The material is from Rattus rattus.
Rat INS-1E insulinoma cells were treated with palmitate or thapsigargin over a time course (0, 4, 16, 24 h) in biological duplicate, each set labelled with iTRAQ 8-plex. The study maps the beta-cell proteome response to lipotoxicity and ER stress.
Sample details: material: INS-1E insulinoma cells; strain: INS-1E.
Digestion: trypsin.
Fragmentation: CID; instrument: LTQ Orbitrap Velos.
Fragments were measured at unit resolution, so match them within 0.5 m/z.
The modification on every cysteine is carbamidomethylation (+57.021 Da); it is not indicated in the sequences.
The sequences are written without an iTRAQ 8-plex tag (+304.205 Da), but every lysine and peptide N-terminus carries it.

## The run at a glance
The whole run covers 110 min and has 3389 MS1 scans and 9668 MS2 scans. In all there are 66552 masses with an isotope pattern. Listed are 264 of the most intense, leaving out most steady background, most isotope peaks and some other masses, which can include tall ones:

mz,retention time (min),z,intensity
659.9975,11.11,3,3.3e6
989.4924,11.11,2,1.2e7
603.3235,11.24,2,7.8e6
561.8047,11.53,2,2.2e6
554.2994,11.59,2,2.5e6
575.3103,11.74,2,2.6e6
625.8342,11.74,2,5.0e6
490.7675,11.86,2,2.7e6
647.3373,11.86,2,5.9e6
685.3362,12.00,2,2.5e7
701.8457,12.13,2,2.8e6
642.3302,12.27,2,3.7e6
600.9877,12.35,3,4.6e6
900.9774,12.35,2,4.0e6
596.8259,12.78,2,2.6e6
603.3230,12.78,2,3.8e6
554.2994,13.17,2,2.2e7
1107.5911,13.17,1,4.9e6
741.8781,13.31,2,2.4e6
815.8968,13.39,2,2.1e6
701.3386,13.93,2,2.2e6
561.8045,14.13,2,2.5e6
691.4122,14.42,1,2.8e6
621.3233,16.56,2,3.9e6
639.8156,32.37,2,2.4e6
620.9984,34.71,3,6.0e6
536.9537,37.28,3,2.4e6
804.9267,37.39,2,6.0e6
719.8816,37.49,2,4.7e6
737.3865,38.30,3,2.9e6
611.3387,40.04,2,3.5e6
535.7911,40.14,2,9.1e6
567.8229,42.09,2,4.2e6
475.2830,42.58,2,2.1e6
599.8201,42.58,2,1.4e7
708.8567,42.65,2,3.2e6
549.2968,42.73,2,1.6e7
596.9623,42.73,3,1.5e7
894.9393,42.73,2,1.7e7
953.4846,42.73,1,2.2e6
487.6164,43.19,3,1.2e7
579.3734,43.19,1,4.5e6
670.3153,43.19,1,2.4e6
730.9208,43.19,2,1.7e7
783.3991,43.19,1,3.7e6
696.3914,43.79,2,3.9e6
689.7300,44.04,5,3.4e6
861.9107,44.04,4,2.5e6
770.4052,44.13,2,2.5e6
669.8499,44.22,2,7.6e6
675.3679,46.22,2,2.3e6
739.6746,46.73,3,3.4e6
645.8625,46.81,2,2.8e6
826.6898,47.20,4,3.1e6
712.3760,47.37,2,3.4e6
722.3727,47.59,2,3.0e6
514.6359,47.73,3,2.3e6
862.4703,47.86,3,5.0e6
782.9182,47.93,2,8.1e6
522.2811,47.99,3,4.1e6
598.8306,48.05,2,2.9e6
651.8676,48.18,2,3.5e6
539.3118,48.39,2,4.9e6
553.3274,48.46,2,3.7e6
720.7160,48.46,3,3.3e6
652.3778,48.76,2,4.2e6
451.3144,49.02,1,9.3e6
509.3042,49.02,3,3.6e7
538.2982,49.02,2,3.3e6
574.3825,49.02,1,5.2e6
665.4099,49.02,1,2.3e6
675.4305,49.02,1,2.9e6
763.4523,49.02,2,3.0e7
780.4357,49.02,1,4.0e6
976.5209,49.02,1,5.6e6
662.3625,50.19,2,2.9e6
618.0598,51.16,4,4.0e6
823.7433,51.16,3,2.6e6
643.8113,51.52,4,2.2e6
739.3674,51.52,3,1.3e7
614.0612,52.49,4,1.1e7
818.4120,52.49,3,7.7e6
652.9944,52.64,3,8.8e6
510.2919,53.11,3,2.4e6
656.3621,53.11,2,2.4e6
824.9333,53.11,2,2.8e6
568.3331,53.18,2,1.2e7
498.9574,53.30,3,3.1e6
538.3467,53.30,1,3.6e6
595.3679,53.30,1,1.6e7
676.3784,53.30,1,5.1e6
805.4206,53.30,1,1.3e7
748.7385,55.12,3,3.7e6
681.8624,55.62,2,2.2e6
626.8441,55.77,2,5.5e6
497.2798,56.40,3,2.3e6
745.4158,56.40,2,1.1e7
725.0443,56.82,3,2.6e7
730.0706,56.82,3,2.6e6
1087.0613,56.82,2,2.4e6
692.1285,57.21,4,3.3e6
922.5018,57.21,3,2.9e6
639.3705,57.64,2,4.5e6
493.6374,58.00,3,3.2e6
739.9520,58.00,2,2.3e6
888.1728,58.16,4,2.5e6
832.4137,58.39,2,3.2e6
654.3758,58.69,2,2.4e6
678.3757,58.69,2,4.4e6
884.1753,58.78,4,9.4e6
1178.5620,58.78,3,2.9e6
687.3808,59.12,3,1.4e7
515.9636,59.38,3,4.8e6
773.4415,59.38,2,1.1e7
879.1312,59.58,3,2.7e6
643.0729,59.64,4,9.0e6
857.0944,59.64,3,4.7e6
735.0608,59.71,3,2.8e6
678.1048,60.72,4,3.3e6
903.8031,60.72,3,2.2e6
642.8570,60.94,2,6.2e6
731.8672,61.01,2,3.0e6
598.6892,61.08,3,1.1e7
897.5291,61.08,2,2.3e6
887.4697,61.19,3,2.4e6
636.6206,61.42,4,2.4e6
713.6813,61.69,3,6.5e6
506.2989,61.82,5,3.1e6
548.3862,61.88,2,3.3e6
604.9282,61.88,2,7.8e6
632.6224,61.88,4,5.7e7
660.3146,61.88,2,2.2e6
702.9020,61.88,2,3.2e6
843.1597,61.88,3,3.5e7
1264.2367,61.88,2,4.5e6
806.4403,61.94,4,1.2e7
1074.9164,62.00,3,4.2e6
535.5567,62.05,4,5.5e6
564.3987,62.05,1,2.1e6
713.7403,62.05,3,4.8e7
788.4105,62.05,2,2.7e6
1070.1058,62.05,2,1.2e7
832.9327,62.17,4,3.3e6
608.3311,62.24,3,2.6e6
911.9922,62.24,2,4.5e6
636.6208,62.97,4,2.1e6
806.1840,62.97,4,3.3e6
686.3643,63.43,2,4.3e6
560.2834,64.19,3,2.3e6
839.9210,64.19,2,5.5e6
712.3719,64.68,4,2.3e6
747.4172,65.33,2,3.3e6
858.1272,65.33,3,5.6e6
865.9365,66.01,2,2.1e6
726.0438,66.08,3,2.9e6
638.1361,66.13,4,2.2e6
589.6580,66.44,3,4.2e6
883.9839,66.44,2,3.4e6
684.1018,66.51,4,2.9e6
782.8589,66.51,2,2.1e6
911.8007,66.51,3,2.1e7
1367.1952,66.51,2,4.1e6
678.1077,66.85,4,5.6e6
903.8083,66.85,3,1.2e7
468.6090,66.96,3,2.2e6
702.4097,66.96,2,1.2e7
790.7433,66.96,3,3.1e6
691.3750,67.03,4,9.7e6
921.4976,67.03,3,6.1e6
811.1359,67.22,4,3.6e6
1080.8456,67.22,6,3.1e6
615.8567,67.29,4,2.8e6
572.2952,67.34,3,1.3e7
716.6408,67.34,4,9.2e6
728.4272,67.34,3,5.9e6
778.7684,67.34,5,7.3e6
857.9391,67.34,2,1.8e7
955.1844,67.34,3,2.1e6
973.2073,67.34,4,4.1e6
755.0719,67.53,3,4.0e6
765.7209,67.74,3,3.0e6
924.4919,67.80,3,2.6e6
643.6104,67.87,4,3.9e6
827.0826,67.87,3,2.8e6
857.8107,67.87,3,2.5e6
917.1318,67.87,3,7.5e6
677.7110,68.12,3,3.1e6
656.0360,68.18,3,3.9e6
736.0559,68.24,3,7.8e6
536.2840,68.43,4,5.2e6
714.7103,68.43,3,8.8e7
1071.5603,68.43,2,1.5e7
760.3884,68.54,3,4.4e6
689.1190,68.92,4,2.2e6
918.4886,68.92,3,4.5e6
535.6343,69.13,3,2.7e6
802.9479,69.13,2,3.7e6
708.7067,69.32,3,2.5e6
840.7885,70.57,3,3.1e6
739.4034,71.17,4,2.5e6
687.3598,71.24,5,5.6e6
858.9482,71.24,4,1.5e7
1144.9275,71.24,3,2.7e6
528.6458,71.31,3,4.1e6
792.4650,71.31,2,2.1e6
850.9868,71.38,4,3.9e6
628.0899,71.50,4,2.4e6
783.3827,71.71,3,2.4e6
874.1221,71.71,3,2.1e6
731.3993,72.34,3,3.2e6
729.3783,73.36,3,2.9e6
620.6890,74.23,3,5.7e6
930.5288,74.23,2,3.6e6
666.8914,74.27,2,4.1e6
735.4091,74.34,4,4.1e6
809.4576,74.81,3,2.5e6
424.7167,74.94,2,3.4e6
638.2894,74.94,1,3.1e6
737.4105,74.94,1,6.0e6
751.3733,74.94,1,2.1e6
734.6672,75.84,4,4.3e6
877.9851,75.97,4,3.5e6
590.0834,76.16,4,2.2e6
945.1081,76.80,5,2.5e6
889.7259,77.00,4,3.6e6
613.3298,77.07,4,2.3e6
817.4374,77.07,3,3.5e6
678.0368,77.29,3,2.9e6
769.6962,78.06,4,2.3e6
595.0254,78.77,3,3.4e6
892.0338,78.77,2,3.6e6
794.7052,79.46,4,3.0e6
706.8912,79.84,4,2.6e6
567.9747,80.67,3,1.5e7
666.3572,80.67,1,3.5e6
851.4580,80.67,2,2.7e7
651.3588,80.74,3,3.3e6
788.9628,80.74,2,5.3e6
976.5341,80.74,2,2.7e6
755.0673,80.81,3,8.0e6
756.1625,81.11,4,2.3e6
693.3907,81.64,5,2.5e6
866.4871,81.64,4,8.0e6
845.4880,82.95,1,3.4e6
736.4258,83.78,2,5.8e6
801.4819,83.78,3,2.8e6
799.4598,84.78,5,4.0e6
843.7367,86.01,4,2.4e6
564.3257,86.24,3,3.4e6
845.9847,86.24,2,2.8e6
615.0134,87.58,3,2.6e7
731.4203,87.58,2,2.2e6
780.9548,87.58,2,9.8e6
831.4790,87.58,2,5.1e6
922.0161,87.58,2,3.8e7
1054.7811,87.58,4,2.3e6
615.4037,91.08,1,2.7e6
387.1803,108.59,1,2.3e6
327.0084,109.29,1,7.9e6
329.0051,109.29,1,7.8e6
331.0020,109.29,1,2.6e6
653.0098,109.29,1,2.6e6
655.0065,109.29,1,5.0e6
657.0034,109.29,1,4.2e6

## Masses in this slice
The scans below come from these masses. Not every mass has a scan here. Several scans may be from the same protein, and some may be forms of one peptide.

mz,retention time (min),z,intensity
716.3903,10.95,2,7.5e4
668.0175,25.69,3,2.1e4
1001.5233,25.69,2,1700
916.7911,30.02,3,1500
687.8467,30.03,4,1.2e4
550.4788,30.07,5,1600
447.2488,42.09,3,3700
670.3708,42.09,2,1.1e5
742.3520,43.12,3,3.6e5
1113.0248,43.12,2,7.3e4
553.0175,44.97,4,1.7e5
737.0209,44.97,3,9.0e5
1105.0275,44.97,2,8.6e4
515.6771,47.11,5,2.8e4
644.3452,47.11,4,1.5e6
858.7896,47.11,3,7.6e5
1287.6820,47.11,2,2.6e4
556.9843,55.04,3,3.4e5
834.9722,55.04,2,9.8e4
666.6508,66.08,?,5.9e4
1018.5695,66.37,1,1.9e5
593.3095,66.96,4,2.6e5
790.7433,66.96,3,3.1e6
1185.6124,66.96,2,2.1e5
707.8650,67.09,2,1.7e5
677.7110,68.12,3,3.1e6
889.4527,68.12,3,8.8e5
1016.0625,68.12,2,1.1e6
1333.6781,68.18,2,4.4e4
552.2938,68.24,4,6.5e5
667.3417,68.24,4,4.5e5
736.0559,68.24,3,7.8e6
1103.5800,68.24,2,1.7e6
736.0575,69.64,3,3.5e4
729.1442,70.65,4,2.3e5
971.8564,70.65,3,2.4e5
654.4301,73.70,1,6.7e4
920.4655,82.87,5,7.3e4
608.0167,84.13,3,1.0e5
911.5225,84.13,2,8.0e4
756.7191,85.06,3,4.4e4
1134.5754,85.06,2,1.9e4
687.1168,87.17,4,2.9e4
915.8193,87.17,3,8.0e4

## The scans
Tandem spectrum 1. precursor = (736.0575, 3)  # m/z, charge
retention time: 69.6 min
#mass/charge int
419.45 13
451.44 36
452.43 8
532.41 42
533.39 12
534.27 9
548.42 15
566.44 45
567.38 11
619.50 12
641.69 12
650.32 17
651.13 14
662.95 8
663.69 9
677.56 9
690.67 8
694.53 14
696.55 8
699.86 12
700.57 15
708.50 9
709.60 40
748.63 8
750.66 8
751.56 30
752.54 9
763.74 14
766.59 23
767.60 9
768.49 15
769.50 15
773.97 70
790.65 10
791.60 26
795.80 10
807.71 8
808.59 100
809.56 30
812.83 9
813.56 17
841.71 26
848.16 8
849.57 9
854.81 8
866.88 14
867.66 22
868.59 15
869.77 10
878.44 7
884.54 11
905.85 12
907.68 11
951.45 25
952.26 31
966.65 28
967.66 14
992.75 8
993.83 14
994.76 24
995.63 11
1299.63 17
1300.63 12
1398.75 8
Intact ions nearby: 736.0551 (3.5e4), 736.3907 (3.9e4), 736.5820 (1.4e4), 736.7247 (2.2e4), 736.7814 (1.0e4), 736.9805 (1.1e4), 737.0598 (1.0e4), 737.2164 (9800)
Candidate: NISFTVW[+31.9898]DVGGQDK - 85%
Protein: ADP-ribosylation factor 1 (Arf1, P84079, Rattus norvegicus) (or a close relative)
Peak annotations: y5 = 808.59, y2 = 566.44, b2 = 532.41, y1 = 451.44, y4 = 751.56, y5+i = 809.56, b6 = 966.65, b4 = 766.59, b5 = 867.66, y2-H2O = 548.42, b5+i = 868.59, b6+i = 967.66, y3 = 694.53, b1 = 419.45, b2+i = 533.39, b3 = 619.50, y6 = 907.68, y2+i = 567.38, y4+i = 752.54, b5-H2O = 849.57, b4+i = 767.60, y1+i = 452.43, b9 = 1398.75, b13^2 = 878.44

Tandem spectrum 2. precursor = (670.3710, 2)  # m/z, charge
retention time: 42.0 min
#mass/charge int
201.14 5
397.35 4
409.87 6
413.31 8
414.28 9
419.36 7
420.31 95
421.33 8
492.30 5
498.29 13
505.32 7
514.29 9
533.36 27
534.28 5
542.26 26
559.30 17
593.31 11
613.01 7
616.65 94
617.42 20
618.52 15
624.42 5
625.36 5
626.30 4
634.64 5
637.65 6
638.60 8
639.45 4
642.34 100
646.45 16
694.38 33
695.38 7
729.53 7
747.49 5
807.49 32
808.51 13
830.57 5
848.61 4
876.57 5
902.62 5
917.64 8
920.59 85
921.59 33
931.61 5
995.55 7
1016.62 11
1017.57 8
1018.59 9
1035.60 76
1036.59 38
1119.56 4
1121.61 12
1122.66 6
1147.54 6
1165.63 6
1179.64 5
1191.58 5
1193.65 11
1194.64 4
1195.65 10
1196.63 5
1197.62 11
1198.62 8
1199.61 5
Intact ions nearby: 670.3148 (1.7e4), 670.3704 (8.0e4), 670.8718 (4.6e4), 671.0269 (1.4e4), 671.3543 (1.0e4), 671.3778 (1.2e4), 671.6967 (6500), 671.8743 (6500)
Candidate: DLLTTTSER - 99%
Protein: Senataxin (Setx, A0A8I5ZYQ6, Rattus norvegicus)
Peak annotations: b1 = 420.31, y8 = 920.59, y6 = 694.38, y8+i = 921.59, y7 = 807.49, b2 = 533.36, b3 = 646.45, y7+i = 808.51, y5 = 593.31, b7-H2O = 1018.59, b1+i = 421.33, a2 = 505.32, b4-H2O = 729.53, y6+i = 695.38, b8 = 1165.63, y8-H2O = 902.62, y4 = 492.30, b4 = 747.49, b6-H2O = 931.61, b5-H2O = 830.57, b2+i = 534.28, b5 = 848.61

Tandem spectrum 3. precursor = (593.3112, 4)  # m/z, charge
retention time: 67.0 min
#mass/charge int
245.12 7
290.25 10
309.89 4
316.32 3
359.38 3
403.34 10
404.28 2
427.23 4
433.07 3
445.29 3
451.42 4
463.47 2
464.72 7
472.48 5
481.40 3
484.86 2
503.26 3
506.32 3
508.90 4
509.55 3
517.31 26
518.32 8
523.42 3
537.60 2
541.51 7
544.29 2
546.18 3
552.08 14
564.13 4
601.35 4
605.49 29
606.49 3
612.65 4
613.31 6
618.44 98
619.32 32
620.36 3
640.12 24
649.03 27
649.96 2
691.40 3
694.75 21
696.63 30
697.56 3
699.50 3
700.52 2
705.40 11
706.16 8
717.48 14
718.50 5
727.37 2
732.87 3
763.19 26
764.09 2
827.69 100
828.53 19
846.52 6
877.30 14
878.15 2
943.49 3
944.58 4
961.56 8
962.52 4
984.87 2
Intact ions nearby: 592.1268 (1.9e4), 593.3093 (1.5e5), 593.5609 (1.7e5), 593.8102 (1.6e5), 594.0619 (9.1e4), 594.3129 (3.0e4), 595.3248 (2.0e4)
Candidate: SNPVHEIQSLDEVTNLDR - 99%
Protein: Endoplasmic reticulum resident protein 44 (Erp44, A6KJF6, Rattus norvegicus)
Peak annotations: b12^2 = 827.69, y5 = 618.44, y5+i = 619.32, b10-H2O^2 = 696.63, b8^2 = 605.49, b9^2 = 649.03, b11^2 = 763.19, y4 = 517.31, b9-H2O^2 = 640.12, y6 = 717.48, b13^2 = 877.30, b10^2 = 705.40, y3 = 403.34, y2 = 290.25, y8 = 961.56, y4+i = 518.32, y7 = 846.52, y6+i = 718.50, y5-NH3 = 601.35, y8+i = 962.52, b2 = 506.32, y8-H2O = 943.49, y6-H2O = 699.50, y3+i = 404.28

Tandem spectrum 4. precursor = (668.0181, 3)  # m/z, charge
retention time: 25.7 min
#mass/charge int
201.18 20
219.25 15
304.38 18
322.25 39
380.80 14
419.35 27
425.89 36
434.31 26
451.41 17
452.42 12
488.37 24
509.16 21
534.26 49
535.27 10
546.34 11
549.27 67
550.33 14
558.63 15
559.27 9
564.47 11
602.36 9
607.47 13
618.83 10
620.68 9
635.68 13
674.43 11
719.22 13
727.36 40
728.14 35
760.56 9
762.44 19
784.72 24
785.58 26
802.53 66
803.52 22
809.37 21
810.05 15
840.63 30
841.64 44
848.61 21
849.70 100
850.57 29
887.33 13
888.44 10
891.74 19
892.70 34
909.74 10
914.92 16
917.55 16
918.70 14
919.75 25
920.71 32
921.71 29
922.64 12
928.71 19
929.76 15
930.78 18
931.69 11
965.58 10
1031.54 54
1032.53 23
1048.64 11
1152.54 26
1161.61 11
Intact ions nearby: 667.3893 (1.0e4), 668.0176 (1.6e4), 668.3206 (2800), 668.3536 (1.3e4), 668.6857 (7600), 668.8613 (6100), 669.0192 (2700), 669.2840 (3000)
Candidate: EDVNFQDNEKR - 99%
Protein: Ankyrin repeat domain 28 (Ankrd28, A0A8I6APS9, Rattus norvegicus)
Peak annotations: b2 = 549.27, y9^2 = 727.36, y4^2 = 425.89, b1 = 434.31, b7 = 1152.54, b4 = 762.44, y2^2 = 304.38, b10^2 = 914.92, b2+i = 550.33, y2 = 607.47, y5 = 965.58

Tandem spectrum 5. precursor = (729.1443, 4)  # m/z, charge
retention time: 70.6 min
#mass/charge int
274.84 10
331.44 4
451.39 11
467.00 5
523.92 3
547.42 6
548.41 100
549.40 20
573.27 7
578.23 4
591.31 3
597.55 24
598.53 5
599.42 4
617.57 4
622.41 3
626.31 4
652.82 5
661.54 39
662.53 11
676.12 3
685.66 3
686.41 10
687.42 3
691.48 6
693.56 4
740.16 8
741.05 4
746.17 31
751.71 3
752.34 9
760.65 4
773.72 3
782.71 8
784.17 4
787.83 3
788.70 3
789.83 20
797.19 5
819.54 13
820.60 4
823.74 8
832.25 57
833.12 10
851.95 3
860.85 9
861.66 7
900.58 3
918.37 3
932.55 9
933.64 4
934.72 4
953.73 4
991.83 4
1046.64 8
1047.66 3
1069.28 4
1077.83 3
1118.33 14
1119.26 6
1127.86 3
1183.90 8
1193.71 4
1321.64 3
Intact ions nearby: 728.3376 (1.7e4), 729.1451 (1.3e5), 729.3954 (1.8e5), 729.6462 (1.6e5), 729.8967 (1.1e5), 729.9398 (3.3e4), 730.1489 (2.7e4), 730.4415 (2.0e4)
Candidate: SEGLQLNFQQNVGDAM[+15.9949]TVLPK - 99%
Protein: Ubiquitin carboxyl-terminal hydrolase MINDY-1 (Mindy1, Q5BJQ2, Rattus norvegicus)
Peak annotations: y2 = 548.41, b12^2 = 832.25, y3 = 661.54, b8^2 = 597.55, y2+i = 549.40, b18-H2O^2 = 1118.33, b5 = 819.54, y3+i = 662.53, y1 = 451.39, y2^2 = 274.84, b6 = 932.55, b13^2 or y13^2 = 860.85, b11^2 = 782.71, b7 = 1046.64, b4 = 691.48, y12^2 = 797.19, b15^2 = 953.73, y3^2 = 331.44, b8 = 1193.71, y4 = 760.65, y14^2 = 934.72, b6+i = 933.64, b5+i = 820.60, y10^2 = 676.12, b7+i = 1047.66

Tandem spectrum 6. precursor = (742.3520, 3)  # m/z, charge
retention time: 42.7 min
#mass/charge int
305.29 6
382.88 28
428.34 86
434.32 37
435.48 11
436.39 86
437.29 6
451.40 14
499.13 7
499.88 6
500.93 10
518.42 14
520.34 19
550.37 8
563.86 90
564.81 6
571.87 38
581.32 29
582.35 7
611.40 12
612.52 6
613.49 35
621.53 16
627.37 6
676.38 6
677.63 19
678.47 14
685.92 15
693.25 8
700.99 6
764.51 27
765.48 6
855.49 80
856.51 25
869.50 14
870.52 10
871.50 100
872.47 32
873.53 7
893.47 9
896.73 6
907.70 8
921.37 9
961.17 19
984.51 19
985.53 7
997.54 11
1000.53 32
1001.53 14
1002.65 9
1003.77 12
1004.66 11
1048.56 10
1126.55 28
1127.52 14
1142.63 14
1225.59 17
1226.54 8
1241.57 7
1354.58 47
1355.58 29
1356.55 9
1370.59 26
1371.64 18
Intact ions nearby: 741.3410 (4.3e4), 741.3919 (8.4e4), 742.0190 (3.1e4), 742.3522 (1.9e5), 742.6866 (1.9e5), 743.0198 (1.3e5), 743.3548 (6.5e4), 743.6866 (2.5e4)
Candidate: EFCQQEVEPM[+31.9898]CK - 90%
Protein: Ubiquitin thioesterase OTUB1 (Otub1, B2RYG6, Rattus norvegicus)
Peak annotations: y4 = 871.50, b6^2 = 563.86, y4^2 = 436.39, b8 = 1354.58, b1 = 434.32, b7^2 = 613.49, y5 = 1000.53, y4+i = 872.47, b8+i = 1355.58, b2 = 581.32, b6 = 1126.55, b7 = 1225.59, y1 = 451.40, b4 = 869.50, y5+i = 1001.53, b6+i = 1127.52, y2 = 611.40, b5 = 997.54, b1+i = 435.48, y5^2 = 500.93, b4+i = 870.52, b7+i = 1226.54, y6^2 = 550.37, b2+i = 582.35, y2+i = 612.52, y11^2 = 896.73

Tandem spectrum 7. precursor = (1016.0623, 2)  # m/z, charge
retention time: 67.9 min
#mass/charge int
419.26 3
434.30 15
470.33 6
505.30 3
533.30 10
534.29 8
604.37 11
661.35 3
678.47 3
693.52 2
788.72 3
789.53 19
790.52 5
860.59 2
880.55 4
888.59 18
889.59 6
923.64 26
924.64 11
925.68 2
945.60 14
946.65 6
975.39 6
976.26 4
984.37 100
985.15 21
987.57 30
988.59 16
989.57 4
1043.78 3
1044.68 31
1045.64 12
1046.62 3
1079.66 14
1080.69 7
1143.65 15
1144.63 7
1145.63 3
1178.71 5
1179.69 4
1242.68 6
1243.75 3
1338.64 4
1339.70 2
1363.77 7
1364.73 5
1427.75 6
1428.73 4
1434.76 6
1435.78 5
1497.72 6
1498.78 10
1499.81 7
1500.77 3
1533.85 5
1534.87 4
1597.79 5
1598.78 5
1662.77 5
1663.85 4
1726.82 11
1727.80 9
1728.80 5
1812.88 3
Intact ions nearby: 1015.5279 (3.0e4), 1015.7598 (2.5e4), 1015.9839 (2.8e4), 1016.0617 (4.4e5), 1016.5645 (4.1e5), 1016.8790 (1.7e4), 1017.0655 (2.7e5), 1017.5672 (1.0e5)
Candidate: EVAGQVGVPLQDLM[+15.9949]VR - 99%
Protein: Aspartyl aminopeptidase (Dnpep, A6JW17, Rattus norvegicus)
Peak annotations: b8 = 1044.68, y8 = 987.57, b5 = 789.53, b6 = 888.59, y8+i = 988.59, b1 = 434.30, y10 = 1143.65, b7 = 945.60, b8+i = 1045.64, b3 = 604.37, b2 = 533.30, y14 = 1498.78, y10+i = 1144.63, y14+i = 1499.81, b7+i = 946.65, y13 = 1427.75, b12 = 1497.72, b6+i = 889.59, y11 = 1242.68, y15 = 1597.79, b5+i = 790.52, y15+i = 1598.78, y13+i = 1428.73, y11+i = 1243.75, a2 = 505.30, b4 = 661.35, a6 = 860.59

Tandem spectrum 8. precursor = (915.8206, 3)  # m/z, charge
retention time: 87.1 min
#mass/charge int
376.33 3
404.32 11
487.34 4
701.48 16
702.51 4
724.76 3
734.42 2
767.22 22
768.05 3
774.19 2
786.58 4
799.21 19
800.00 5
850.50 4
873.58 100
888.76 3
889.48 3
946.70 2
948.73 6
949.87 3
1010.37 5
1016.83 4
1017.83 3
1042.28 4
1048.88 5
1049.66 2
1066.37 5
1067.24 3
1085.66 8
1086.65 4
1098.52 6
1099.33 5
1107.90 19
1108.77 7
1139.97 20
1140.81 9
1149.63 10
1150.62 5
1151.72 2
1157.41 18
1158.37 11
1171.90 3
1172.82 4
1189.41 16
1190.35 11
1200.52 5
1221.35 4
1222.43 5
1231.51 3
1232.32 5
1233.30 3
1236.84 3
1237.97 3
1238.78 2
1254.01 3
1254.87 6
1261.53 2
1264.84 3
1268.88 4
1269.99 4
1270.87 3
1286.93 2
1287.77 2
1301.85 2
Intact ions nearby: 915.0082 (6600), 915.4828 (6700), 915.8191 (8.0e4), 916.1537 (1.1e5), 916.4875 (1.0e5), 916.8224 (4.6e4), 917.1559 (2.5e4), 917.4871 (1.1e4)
Candidate: VM[+15.9949]VAEALDISRETYLAILM[+15.9949]DR - 90%
Protein: Succinate--CoA ligase [GDP-forming] subunit beta, mitochondrial (Suclg2, A0A8I6AHY6, Rattus norvegicus)
Peak annotations: y13^2 = 799.21, b1 = 404.32, b8 = 1149.63, y16^2 = 948.73, b8+i = 1150.62, b5 = 850.50, b16^2 = 1042.28, a1 = 376.33, y6 = 734.42

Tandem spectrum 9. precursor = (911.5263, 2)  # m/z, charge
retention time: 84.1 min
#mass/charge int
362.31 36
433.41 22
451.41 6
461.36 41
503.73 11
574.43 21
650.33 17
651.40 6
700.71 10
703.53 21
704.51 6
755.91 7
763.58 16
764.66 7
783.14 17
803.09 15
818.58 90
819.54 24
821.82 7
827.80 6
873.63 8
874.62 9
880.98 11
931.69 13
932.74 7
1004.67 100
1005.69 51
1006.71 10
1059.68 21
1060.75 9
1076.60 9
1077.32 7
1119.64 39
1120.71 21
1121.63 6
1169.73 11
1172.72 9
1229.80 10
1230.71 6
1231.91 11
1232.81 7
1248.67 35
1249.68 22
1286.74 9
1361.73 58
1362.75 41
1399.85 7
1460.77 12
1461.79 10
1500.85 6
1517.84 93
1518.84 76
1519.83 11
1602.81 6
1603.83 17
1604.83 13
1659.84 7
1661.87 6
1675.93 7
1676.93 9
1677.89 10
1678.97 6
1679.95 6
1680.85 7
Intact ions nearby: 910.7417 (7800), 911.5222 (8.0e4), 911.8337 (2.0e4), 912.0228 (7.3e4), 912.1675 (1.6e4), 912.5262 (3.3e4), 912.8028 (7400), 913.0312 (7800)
Candidate: GVLEDIQLNLFTR - 90%
Protein: Bifunctional glutamate/proline--tRNA ligase (Eprs1, A0A8I6GJ92, Rattus norvegicus)
Peak annotations: y8 = 1004.67, b5 = 818.58, y11 = 1361.73, y8+i = 1005.69, b2 = 461.36, y11+i = 1362.75, y9 = 1119.64, b1 = 362.31, y10 = 1248.67, b5+i = 819.54, y10+i = 1249.68, a2 = 433.41, b4 = 703.53, b3 = 574.43, b7 = 1059.68, y9+i = 1120.71, y5 = 650.33, y6 = 763.58, b6 = 931.69, y12 = 1460.77, y12+i = 1461.79, b9 = 1286.74, y7-NH3 = 874.62, b8 = 1172.72, b7+i = 1060.75, y7-H2O = 873.63, b10 = 1399.85, y6+i = 764.66, b6+i = 932.74, b4+i = 704.51, y5+i = 651.40

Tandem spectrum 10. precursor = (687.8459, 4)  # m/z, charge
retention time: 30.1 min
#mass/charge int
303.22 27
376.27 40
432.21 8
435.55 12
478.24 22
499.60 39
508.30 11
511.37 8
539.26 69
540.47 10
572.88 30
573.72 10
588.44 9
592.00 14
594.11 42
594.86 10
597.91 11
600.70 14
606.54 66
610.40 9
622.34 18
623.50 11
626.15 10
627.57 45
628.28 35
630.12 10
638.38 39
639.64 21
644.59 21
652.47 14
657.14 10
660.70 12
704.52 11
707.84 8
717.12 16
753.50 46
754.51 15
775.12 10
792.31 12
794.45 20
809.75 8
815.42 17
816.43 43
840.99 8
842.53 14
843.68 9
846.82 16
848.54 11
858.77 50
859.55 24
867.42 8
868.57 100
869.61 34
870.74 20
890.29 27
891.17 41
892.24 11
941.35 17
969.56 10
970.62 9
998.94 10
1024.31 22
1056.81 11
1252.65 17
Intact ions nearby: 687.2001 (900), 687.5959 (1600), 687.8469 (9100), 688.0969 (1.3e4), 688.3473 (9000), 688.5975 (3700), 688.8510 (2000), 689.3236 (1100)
Candidate: AYVDDTPADEM[+15.9949]KAEREQR - 95%
Protein: Bifunctional glutamate/proline--tRNA ligase (Eprs1, A0A8I6GJ92, Rattus norvegicus)
Peak annotations: b5 = 868.57, b2 = 539.26, b17^3 = 858.77, b4 = 753.50, b16^3 = 816.43, y12^3 = 594.11, b1 = 376.27, y9^3 = 499.60, b3 = 638.38, b5+i = 869.61, y2 = 303.22, b9 = 1252.65, b4+i = 754.51, b6 = 969.56, a3 = 610.40, y4 = 588.44, y3 = 432.21, a2 = 511.37

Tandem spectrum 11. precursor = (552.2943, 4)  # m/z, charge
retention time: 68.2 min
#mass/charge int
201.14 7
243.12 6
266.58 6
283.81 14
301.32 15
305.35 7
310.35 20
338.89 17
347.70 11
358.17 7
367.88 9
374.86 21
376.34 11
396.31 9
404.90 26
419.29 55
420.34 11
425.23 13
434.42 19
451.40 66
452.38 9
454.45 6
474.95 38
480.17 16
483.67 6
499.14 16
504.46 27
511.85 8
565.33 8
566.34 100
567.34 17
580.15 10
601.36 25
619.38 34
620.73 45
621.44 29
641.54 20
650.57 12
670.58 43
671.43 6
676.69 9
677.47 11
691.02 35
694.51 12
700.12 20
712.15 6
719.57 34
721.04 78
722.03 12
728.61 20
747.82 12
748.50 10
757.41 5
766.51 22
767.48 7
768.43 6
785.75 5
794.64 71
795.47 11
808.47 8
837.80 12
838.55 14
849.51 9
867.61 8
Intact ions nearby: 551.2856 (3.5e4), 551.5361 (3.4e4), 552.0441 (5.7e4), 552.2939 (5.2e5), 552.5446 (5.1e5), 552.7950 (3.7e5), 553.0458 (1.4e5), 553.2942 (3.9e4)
The same neutral mass as scan 1, at another charge. Shared peaks include scan 1's b1, b3, b4, b5, y1, y2, y3 and y5.
Candidate: NISFTVW[+31.9898]DVGGQDK - 90%
Protein: ADP-ribosylation factor 1 (Arf1, P84079, Rattus norvegicus) (or a close relative)
Peak annotations: y2 = 566.34, y10^2 = 721.04, y11^2 = 794.64, y1 = 451.40, b1 = 419.29, y8^2 = 620.73, y9^2 = 670.58, b9-H2O^2 = 691.02, b10-H2O^2 = 719.57, b3 = 619.38, a2 = 504.46, y5^2 = 404.90, b3-H2O = 601.36, b4 = 766.51, b9^2 = 700.12, b10^2 = 728.61, b8-H2O^2 = 641.54, b5^2 or y1-NH3 = 434.42, y2+i = 567.34, y2^2 = 283.81, b8^2 = 650.57, y3 = 694.51, y12^2 = 837.80, y3^2 = 347.70, y4^2 = 376.34, b1+i = 420.34, b4-H2O = 748.50, y1+i = 452.38, b5-H2O = 849.51, y5 = 808.47, b5 = 867.61, y7^2 = 511.85, b4+i = 767.48, y6^2 = 454.45

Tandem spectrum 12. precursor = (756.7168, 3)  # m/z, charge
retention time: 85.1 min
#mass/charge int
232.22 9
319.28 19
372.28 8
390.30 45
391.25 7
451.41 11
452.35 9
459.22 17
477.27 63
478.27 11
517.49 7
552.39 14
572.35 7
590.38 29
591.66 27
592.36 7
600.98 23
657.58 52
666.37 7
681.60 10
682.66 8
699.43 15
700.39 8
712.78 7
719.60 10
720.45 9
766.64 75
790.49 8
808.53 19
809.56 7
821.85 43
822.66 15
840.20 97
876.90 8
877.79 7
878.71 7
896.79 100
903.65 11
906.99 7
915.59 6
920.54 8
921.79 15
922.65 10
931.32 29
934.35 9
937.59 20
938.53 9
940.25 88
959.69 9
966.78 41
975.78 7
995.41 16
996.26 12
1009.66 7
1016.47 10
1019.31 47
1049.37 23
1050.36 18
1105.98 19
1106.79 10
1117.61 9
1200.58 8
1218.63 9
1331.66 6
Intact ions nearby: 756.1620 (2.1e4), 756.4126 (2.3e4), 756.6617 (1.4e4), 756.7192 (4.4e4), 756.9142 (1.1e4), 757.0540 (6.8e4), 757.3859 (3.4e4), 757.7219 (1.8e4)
Candidate: FAGGDYTTTLEAFISASGR - 99%
Protein: Bifunctional glutamate/proline--tRNA ligase (Eprs1, A0A8I6GJ92, Rattus norvegicus)
Peak annotations: b14^2 = 896.79, b13^2 = 840.20, b15^2 = 940.25, b12^2 = 766.64, y5 = 477.27, b10-H2O^2 = 657.58, b17^2 = 1019.31, y4 = 390.30, b16-H2O^2 = 966.78, y6 = 590.38, b9-H2O^2 = 600.98, y9 = 937.59, y8 = 808.53, y3 = 319.28, y5-H2O = 459.22, a3 = 552.39, y5+i = 478.27, b7 = 1016.47, b8 = 1117.61, b9 = 1218.63, y2 = 232.22, y9+i = 938.53, y9-NH3 = 920.54, y4-H2O = 372.28, y8-H2O = 790.49, y6-H2O = 572.35, y4+i = 391.25, y8+i = 809.56, b10^2 = 666.37, b16^2 = 975.78, b10 = 1331.66, b6 = 915.59

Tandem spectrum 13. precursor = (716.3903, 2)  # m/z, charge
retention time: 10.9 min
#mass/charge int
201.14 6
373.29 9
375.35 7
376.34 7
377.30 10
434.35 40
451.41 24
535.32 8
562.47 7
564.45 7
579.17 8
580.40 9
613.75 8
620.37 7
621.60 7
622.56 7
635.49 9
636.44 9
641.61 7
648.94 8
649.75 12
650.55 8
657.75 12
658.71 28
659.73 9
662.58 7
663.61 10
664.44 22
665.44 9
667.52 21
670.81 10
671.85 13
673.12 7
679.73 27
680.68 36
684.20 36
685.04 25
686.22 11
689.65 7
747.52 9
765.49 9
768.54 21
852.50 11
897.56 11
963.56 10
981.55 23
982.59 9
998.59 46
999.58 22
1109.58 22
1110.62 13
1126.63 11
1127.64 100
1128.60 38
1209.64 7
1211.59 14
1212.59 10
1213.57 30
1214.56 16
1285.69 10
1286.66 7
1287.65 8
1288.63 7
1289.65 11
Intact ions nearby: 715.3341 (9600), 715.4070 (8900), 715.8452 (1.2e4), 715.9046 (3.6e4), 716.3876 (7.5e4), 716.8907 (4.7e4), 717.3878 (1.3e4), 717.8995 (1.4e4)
Candidate: ETETSEK - 99%
Protein: Cyclin-dependent kinase 12 (Cdk12, Q3MJK5, Rattus norvegicus)
Peak annotations: y6 = 998.59, b1 = 434.35, y1 = 451.41, b6 = 981.55, b3 = 664.44, y6+i = 999.58, y4 = 768.54, y3 = 667.52, b5 = 852.50, y5 = 897.56, b6-H2O = 963.56, b4 = 765.49, b4-H2O = 747.52, a3 = 636.44, b6+i = 982.59, b3+i = 665.44, y2 = 580.40, b2 = 535.32, y2-H2O = 562.47

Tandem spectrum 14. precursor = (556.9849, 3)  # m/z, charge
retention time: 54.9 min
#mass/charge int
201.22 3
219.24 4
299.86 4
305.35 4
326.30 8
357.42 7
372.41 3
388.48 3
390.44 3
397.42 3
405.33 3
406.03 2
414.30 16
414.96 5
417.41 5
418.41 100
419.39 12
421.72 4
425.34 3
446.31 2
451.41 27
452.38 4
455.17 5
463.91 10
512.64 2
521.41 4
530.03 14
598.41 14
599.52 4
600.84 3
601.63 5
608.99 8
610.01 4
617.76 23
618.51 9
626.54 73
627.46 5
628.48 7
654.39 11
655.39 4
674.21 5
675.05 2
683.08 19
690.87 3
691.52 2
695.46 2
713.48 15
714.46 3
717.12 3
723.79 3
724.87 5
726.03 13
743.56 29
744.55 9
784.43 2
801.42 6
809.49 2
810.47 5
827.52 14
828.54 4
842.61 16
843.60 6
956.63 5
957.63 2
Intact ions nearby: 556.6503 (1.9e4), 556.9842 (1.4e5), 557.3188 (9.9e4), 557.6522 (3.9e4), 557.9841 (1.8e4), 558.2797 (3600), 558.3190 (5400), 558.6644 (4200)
Candidate: IPLDVNDM[+15.9949]K - 99%
Protein: Cysteine desulfurase (Nfs1, Q99P39, Rattus norvegicus)
Peak annotations: b1 = 418.41, y8^2 = 626.54, b4 = 743.56, y1 = 451.41, b5 = 842.61, y4^2 = 414.30, y3 = 713.48, y4 = 827.52, y2 = 598.41, b1+i = 419.39, y5^2 = 463.91, b4+i = 744.55, b3 = 628.48, b5+i = 843.60, b6 = 956.63, y6^2 = 521.41, y2+i = 599.52, y1+i = 452.38, y4+i = 828.54, y3+i = 714.46, a1 = 390.44, b4^2 = 372.41, b6+i = 957.63, y3-H2O = 695.46

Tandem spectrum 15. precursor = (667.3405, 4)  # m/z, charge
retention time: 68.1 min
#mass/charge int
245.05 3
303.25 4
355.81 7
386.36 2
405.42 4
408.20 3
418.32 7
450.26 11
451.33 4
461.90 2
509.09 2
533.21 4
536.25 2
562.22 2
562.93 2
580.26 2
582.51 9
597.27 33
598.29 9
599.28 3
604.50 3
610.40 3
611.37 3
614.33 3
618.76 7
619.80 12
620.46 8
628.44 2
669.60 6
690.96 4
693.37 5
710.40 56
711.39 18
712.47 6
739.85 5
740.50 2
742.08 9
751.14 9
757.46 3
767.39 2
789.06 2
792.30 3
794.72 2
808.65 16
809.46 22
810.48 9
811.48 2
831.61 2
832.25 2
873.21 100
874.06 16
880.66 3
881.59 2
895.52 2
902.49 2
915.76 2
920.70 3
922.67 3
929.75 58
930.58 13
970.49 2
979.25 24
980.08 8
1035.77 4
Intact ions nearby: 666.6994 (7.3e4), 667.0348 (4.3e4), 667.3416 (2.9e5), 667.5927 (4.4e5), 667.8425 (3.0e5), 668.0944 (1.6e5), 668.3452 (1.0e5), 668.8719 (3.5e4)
Candidate: IPIHNEDITYDELVLM[+15.9949]M[+15.9949]QR - 99%
Protein: RCG52996, isoform CRA_a (Tfg, Q6AYR1, Rattus norvegicus)
Peak annotations: b12^2 = 873.21, b13^2 = 929.75, y5 = 710.40, y4 = 597.27, b14^2 = 979.25, y6 = 809.46, y5+i = 711.39, b11^2 = 808.65, y3 = 450.26, y4+i = 598.29, b10^2 = 751.14, y6+i = 810.48, b10-H2O^2 = 742.08, b1 = 418.32, b9^2 = 669.60, y5-NH3 = 693.37, y2 = 303.25, y3+i = 451.33, b15^2 = 1035.77, b3 = 628.44, y4-NH3 = 580.26

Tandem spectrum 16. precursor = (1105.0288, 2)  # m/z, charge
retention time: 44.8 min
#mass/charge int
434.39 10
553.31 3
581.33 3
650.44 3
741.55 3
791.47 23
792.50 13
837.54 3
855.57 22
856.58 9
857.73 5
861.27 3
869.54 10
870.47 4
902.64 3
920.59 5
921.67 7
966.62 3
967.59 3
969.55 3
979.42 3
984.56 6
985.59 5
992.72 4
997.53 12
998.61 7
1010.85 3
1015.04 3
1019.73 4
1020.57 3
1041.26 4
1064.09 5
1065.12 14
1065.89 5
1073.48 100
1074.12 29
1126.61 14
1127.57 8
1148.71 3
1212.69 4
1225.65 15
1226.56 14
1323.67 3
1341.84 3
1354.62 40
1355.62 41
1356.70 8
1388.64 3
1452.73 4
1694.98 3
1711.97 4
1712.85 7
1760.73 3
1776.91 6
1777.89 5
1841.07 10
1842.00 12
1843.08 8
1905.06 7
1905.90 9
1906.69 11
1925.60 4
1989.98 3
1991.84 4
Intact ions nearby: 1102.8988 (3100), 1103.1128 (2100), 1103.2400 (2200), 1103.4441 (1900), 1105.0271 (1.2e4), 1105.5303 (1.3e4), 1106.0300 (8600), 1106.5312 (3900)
Compared with scan 6, this peptide measures about 15.99 Da lighter. Recurring here: scan 6's b2, b4, b5, b6, b7 and b8. Shifted by that mass: scan 6's y4 to 855.57, y5 to 984.56.
Candidate: EFCQQEVEPM[+15.9949]CK - 99%
Protein: Ubiquitin thioesterase OTUB1 (Otub1, B2RYG6, Rattus norvegicus)
Peak annotations: b8+i = 1355.62, b8 = 1354.62, y4 = 855.57, b7 = 1225.65, b7+i = 1226.56, b6 = 1126.61, b5 = 997.53, b4 = 869.54, b1 or y1-NH3 = 434.39, y4+i = 856.58, b6+i = 1127.57, b5+i = 998.61, y5 = 984.56, b4+i = 870.47, y7 = 1212.69, y5-H2O = 966.62, y8-NH3 = 1323.67, a2 = 553.31, b2 = 581.33, a5 = 969.55, y4-H2O = 837.54, b5-H2O = 979.42

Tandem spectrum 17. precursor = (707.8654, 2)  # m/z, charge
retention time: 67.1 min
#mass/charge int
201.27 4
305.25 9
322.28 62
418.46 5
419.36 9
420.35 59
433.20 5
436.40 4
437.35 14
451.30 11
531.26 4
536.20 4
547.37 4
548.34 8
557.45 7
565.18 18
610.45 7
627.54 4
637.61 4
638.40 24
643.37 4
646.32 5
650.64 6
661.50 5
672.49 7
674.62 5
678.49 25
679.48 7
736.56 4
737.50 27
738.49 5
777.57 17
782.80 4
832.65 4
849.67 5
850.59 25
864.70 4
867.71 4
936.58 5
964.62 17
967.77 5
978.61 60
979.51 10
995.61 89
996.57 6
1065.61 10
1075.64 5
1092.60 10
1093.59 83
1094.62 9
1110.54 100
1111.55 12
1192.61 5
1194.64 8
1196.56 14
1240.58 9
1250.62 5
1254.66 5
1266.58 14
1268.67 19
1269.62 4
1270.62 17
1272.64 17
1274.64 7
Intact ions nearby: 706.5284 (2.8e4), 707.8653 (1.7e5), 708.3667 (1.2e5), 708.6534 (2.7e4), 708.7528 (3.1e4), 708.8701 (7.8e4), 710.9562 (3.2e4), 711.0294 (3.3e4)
Candidate: DW[+31.9898]VLNEFR - 90%
Protein: RNA helicase (Ddx17, A6HSS3, Rattus norvegicus)
Peak annotations: y7 = 995.61, b6 = 1093.59, y2 = 322.28, y7-NH3 = 978.61, b1 = 420.35, b3 = 737.50, b4 = 850.59, y5 = 678.49, b2 = 638.40, y6 = 777.57, b5 = 964.62, y3 = 451.30, a6 = 1065.61, y7-NH3+i = 979.51, b7 = 1240.58, y2-NH3 = 305.25, b6+i = 1094.62, y4-NH3 = 548.34, a2 = 610.45, y5+i = 679.48, y7+i = 996.57, b3+i = 738.49, y5-NH3 = 661.50, b6-H2O = 1075.64, a5 = 936.58, y4-H2O = 547.37, b4-H2O = 832.65

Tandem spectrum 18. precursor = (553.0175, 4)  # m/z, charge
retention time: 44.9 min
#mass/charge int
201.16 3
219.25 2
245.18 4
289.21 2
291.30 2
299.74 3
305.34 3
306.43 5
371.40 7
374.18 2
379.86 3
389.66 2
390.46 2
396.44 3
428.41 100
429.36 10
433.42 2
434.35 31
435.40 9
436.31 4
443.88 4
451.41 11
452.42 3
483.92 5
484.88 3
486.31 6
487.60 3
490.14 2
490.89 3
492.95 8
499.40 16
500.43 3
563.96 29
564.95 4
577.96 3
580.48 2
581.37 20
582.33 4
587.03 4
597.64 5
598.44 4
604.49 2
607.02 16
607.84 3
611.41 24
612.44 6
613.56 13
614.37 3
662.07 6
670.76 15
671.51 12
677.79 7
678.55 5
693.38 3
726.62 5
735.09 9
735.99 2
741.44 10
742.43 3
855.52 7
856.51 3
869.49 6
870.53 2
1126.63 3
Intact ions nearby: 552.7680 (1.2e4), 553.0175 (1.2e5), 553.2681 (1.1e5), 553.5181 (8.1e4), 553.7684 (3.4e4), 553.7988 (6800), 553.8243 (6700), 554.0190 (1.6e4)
Same neutral mass as scan 16, in a different charge state and at about the same time. Recurring here: scan 16's b2, b4, b6 and y4.
Candidate: EFCQQEVEPM[+15.9949]CK - 99%
Protein: Ubiquitin thioesterase OTUB1 (Otub1, B2RYG6, Rattus norvegicus)
Peak annotations: y4^2 = 428.41, b1 = 434.35, b6^2 = 563.96, y2 = 611.41, b2 = 581.37, y7^2 = 607.02, b5^2 = 499.40, y8^2 = 670.76, b7^2 = 613.56, y1 = 451.41, b3 = 741.44, y9^2 = 735.09, b1+i = 435.40, y4 = 855.52, y2+i = 612.44, b4 = 869.49, b2+i = 582.33, y4+i = 856.51, b6 = 1126.63, y1+i = 452.42, b3+i = 742.43, y1-H2O = 433.42, b4+i = 870.53

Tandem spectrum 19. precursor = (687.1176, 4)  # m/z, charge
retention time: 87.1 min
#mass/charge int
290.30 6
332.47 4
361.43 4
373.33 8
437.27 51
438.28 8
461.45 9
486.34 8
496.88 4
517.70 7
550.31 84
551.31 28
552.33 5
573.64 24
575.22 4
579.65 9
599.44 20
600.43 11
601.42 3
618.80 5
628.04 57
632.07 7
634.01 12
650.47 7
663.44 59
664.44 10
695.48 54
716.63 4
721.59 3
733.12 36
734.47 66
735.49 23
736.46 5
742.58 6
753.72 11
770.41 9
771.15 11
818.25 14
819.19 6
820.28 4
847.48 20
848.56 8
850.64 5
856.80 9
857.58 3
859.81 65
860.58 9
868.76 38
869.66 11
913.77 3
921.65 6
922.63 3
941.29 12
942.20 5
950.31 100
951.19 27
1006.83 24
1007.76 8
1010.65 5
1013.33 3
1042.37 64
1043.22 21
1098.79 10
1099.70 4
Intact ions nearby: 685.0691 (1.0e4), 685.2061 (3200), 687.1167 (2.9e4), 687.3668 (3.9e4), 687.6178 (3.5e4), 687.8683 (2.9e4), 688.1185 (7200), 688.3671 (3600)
The same neutral mass as scan 8, at another charge and at about the same time. The peaks in common include that scan's b5, b16^2 and y6.
Candidate: VM[+15.9949]VAEALDISRETYLAILM[+15.9949]DR - 99%
Protein: Succinate--CoA ligase [GDP-forming] subunit beta, mitochondrial (Suclg2, A0A8I6AHY6, Rattus norvegicus)
Peak annotations: b14^2 = 950.31, y4 = 550.31, y6 = 734.47, b16^2 = 1042.37, y5 = 663.44, y3 = 437.27, b13^2 = 868.76, b15^2 = 1006.83, y6+i = 735.49, y7 = 847.48, b12^2 = 818.25, b14-H2O^2 = 941.29, b11^2 = 753.72, y5+i = 664.44, b17^2 = 1098.79, y14^2 = 856.80, b6^2 = 461.45, y3+i = 438.28, y7+i = 848.56, b3 = 650.47, b6 = 921.65, y12^2 = 742.58, y2 = 290.30, b5 = 850.64, y8 = 1010.65, b4 = 721.59, b6+i = 922.63

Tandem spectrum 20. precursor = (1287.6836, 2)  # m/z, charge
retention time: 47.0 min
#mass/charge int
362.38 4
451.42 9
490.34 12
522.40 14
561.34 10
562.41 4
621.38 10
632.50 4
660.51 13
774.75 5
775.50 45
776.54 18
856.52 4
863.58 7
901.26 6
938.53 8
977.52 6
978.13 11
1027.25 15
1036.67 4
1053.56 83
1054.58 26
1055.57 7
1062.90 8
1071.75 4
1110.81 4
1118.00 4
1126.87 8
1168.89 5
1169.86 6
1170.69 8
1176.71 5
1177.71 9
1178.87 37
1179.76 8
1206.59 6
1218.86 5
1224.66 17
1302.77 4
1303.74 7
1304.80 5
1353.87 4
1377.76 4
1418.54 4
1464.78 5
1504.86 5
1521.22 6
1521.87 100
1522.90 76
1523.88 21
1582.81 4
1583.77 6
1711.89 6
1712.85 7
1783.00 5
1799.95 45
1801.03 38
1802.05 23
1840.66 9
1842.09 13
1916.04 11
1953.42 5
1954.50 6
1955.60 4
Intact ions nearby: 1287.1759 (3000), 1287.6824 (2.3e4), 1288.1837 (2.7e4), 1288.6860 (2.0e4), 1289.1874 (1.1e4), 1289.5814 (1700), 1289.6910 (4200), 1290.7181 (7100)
Candidate: GQAVDYDGSRTQEEIVAK - 99%
Protein: Protein disulfide-isomerase A4 (Pdia4, P38659, Rattus norvegicus)
Peak annotations: y11 = 1521.87, b7 = 1053.56, y11+i = 1522.90, b5 = 775.50, y13 = 1799.95, y13+i = 1801.03, b7+i = 1054.58, b5+i = 776.54, b16^2 = 1027.25, y2 = 522.40, b4 = 660.51, b2 = 490.34, b3 = 561.34, y3 = 621.38, y1 = 451.42, b17^2 = 1062.90, b6 = 938.53, y5 = 863.58, b13+i = 1712.85, b15^2 = 977.52, b13 = 1711.89, y11-NH3 = 1504.86, y10 = 1464.78, y13-NH3 = 1783.00, b13^2 = 856.52, b10 = 1353.87, b12 = 1582.81, a4 = 632.50, b3+i = 562.41, b1 = 362.38, y9 = 1377.76, b7-NH3 = 1036.67

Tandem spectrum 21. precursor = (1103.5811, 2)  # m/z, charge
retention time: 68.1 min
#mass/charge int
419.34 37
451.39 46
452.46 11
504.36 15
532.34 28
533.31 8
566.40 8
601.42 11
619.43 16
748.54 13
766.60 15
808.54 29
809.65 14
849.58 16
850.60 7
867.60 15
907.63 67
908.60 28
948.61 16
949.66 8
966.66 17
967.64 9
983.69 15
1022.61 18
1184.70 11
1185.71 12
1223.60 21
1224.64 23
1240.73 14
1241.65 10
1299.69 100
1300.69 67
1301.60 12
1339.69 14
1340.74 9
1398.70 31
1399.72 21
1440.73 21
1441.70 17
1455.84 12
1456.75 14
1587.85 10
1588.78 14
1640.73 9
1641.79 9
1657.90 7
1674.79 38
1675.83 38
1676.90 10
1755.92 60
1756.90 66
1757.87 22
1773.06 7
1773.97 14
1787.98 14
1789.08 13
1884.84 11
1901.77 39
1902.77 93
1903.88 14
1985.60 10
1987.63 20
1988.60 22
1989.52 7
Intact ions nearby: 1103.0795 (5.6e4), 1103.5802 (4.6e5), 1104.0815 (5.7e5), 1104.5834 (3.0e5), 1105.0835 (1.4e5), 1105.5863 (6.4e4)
The same neutral mass as scan 11, in a different charge state and at about the same time. Recurring here: scan 11's b1, b3, b4, b5, y1, y2 and y5.
Candidate: NISFTVW[+31.9898]DVGGQDK - 90%
Protein: ADP-ribosylation factor 1 (Arf1, P84079, Rattus norvegicus) (or a close relative)
Peak annotations: b8 = 1299.69, b8+i = 1300.69, y6 = 907.63, b13+i = 1756.90, b13 = 1755.92, y1 = 451.39, y12 = 1674.79, y12+i = 1675.83, b1 = 419.34, b9 = 1398.70, y5 = 808.54, b2 = 532.34, y6+i = 908.60, y10 = 1440.73, y8-NH3 = 1223.60, b9+i = 1399.72, y7 = 1022.61, b6 = 966.66, y10+i = 1441.70, b6-H2O = 948.61, b5-H2O = 849.58, b3 = 619.43, a2 = 504.36, b5 = 867.60, b4 = 766.60, y9 = 1339.69, y8 = 1240.73, y13 = 1787.98, y5+i = 809.65, b10+i = 1456.75, y13+i = 1789.08, b4-H2O = 748.54, b10 = 1455.84, b7 = 1184.70, b3-H2O = 601.42, y1+i = 452.46, y11 = 1587.85, y8+i = 1241.65, y9+i = 1340.74, b6+i = 967.64, y2 = 566.40, b2+i = 533.31, y12-NH3 = 1657.90

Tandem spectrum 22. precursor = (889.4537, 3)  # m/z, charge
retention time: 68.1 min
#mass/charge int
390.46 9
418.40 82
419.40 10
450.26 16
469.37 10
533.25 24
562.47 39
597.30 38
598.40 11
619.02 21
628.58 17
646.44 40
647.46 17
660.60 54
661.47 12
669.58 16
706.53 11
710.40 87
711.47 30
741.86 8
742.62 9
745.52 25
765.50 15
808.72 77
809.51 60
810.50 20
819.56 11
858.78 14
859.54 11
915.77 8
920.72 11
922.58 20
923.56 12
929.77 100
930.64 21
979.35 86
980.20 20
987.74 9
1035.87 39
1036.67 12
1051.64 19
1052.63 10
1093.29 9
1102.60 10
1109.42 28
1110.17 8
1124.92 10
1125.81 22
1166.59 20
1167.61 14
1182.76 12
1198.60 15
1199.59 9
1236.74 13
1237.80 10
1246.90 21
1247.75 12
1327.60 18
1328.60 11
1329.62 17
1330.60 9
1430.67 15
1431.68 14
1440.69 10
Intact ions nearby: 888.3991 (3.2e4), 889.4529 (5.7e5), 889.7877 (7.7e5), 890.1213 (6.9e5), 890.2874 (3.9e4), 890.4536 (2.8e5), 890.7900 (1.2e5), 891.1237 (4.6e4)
Same neutral mass as scan 15, at another charge and at about the same time. The peaks in common include that scan's b11^2, b13^2, b14^2, b15^2, y3, y4, y5 and y6.
Candidate: IPIHNEDITYDELVLM[+15.9949]M[+15.9949]QR - 99%
Protein: RCG52996, isoform CRA_a (Tfg, Q6AYR1, Rattus norvegicus)
Peak annotations: b13^2 = 929.77, y5 = 710.40, b14^2 = 979.35, b1 = 418.40, b11^2 = 808.72, y6 = 809.51, b9-H2O^2 = 660.60, b7^2 = 562.47, b15^2 = 1035.87, y4 = 597.30, y5+i = 711.47, b16^2 = 1109.42, b18^2 = 1246.90, b8^2 = 619.02, y7 = 922.58, y9 = 1166.59, y6+i = 810.50, y8 = 1051.64, y10 = 1329.62, b3 = 628.58, y3 = 450.26, b9^2 = 669.58, b4 = 765.50, y11 = 1430.67, y9+i = 1167.61, y11+i = 1431.68, b8 = 1236.74, y7+i = 923.56, b17^2 = 1182.76, b13-H2O^2 = 920.72, y4+i = 598.40, b1+i = 419.40, b8+i = 1237.80, y8+i = 1052.63, a1 = 390.46, y10+i = 1330.60

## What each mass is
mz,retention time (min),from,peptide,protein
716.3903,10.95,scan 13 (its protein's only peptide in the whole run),ETETSEK,Cdk12 (rests on one peptide)
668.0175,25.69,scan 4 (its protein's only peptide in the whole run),EDVNFQDNEKR,Ankrd28 (rests on one peptide)
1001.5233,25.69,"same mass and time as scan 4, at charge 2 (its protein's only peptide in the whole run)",EDVNFQDNEKR,Ankrd28 (rests on one peptide)
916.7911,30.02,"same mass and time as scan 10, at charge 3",AYVDDTPADEM[+15.9949]KAEREQR,Eprs1
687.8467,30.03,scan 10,AYVDDTPADEM[+15.9949]KAEREQR,Eprs1
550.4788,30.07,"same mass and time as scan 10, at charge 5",AYVDDTPADEM[+15.9949]KAEREQR,Eprs1
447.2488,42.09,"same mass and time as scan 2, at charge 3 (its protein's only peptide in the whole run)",DLLTTTSER,Setx (rests on one peptide)
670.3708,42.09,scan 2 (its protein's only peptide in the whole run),DLLTTTSER,Setx (rests on one peptide)
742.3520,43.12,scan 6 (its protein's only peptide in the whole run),EFCQQEVEPM[+31.9898]CK,Otub1 (rests on one peptide)
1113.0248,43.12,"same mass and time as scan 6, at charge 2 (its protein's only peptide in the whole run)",EFCQQEVEPM[+31.9898]CK,Otub1 (rests on one peptide)
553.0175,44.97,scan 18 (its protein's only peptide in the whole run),EFCQQEVEPM[+15.9949]CK,Otub1 (rests on one peptide)
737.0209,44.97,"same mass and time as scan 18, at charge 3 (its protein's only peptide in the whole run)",EFCQQEVEPM[+15.9949]CK,Otub1 (rests on one peptide)
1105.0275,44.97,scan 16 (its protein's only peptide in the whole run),EFCQQEVEPM[+15.9949]CK,Otub1 (rests on one peptide)
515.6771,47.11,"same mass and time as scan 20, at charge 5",GQAVDYDGSRTQEEIVAK,Pdia4
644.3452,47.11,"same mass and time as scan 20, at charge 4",GQAVDYDGSRTQEEIVAK,Pdia4
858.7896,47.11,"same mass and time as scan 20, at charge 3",GQAVDYDGSRTQEEIVAK,Pdia4
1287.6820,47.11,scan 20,GQAVDYDGSRTQEEIVAK,Pdia4
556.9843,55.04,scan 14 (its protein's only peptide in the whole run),IPLDVNDM[+15.9949]K,Nfs1 (rests on one peptide)
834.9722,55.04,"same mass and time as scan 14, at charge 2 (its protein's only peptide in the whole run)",IPLDVNDM[+15.9949]K,Nfs1 (rests on one peptide)
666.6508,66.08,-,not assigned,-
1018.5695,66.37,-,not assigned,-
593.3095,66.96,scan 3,SNPVHEIQSLDEVTNLDR,Erp44
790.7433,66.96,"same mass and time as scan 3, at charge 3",SNPVHEIQSLDEVTNLDR,Erp44
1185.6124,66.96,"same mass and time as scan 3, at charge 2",SNPVHEIQSLDEVTNLDR,Erp44
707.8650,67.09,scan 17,DW[+31.9898]VLNEFR,Ddx17
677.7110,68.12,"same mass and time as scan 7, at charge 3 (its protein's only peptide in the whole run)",EVAGQVGVPLQDLM[+15.9949]VR,Dnpep (rests on one peptide)
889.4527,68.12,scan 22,IPIHNEDITYDELVLM[+15.9949]M[+15.9949]QR,Tfg
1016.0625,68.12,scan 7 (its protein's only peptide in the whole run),EVAGQVGVPLQDLM[+15.9949]VR,Dnpep (rests on one peptide)
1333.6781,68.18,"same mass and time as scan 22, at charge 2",IPIHNEDITYDELVLM[+15.9949]M[+15.9949]QR,Tfg
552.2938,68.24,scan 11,NISFTVW[+31.9898]DVGGQDK,Arf1 (or a close relative)
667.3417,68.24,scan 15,IPIHNEDITYDELVLM[+15.9949]M[+15.9949]QR,Tfg
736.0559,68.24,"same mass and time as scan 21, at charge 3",NISFTVW[+31.9898]DVGGQDK,Arf1 (or a close relative)
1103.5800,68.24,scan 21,NISFTVW[+31.9898]DVGGQDK,Arf1 (or a close relative)
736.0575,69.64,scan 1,NISFTVW[+31.9898]DVGGQDK,Arf1 (or a close relative)
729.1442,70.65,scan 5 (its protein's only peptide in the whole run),SEGLQLNFQQNVGDAM[+15.9949]TVLPK,Mindy1 (rests on one peptide)
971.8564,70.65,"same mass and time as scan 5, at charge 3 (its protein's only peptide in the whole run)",SEGLQLNFQQNVGDAM[+15.9949]TVLPK,Mindy1 (rests on one peptide)
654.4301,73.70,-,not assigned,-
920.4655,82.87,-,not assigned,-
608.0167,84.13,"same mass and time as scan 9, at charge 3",GVLEDIQLNLFTR,Eprs1
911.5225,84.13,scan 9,GVLEDIQLNLFTR,Eprs1
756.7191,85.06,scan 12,FAGGDYTTTLEAFISASGR,Eprs1
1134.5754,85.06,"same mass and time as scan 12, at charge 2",FAGGDYTTTLEAFISASGR,Eprs1
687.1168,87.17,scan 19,VM[+15.9949]VAEALDISRETYLAILM[+15.9949]DR,Suclg2
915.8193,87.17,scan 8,VM[+15.9949]VAEALDISRETYLAILM[+15.9949]DR,Suclg2

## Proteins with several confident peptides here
- Scans 9, 10 and 12: 3 peptides of Bifunctional glutamate/proline--tRNA ligase (Eprs1, A0A8I6GJ92, Rattus norvegicus). These scans cover residues 289-306, 1223-1241 and 1410-1422 of its 1519 residues.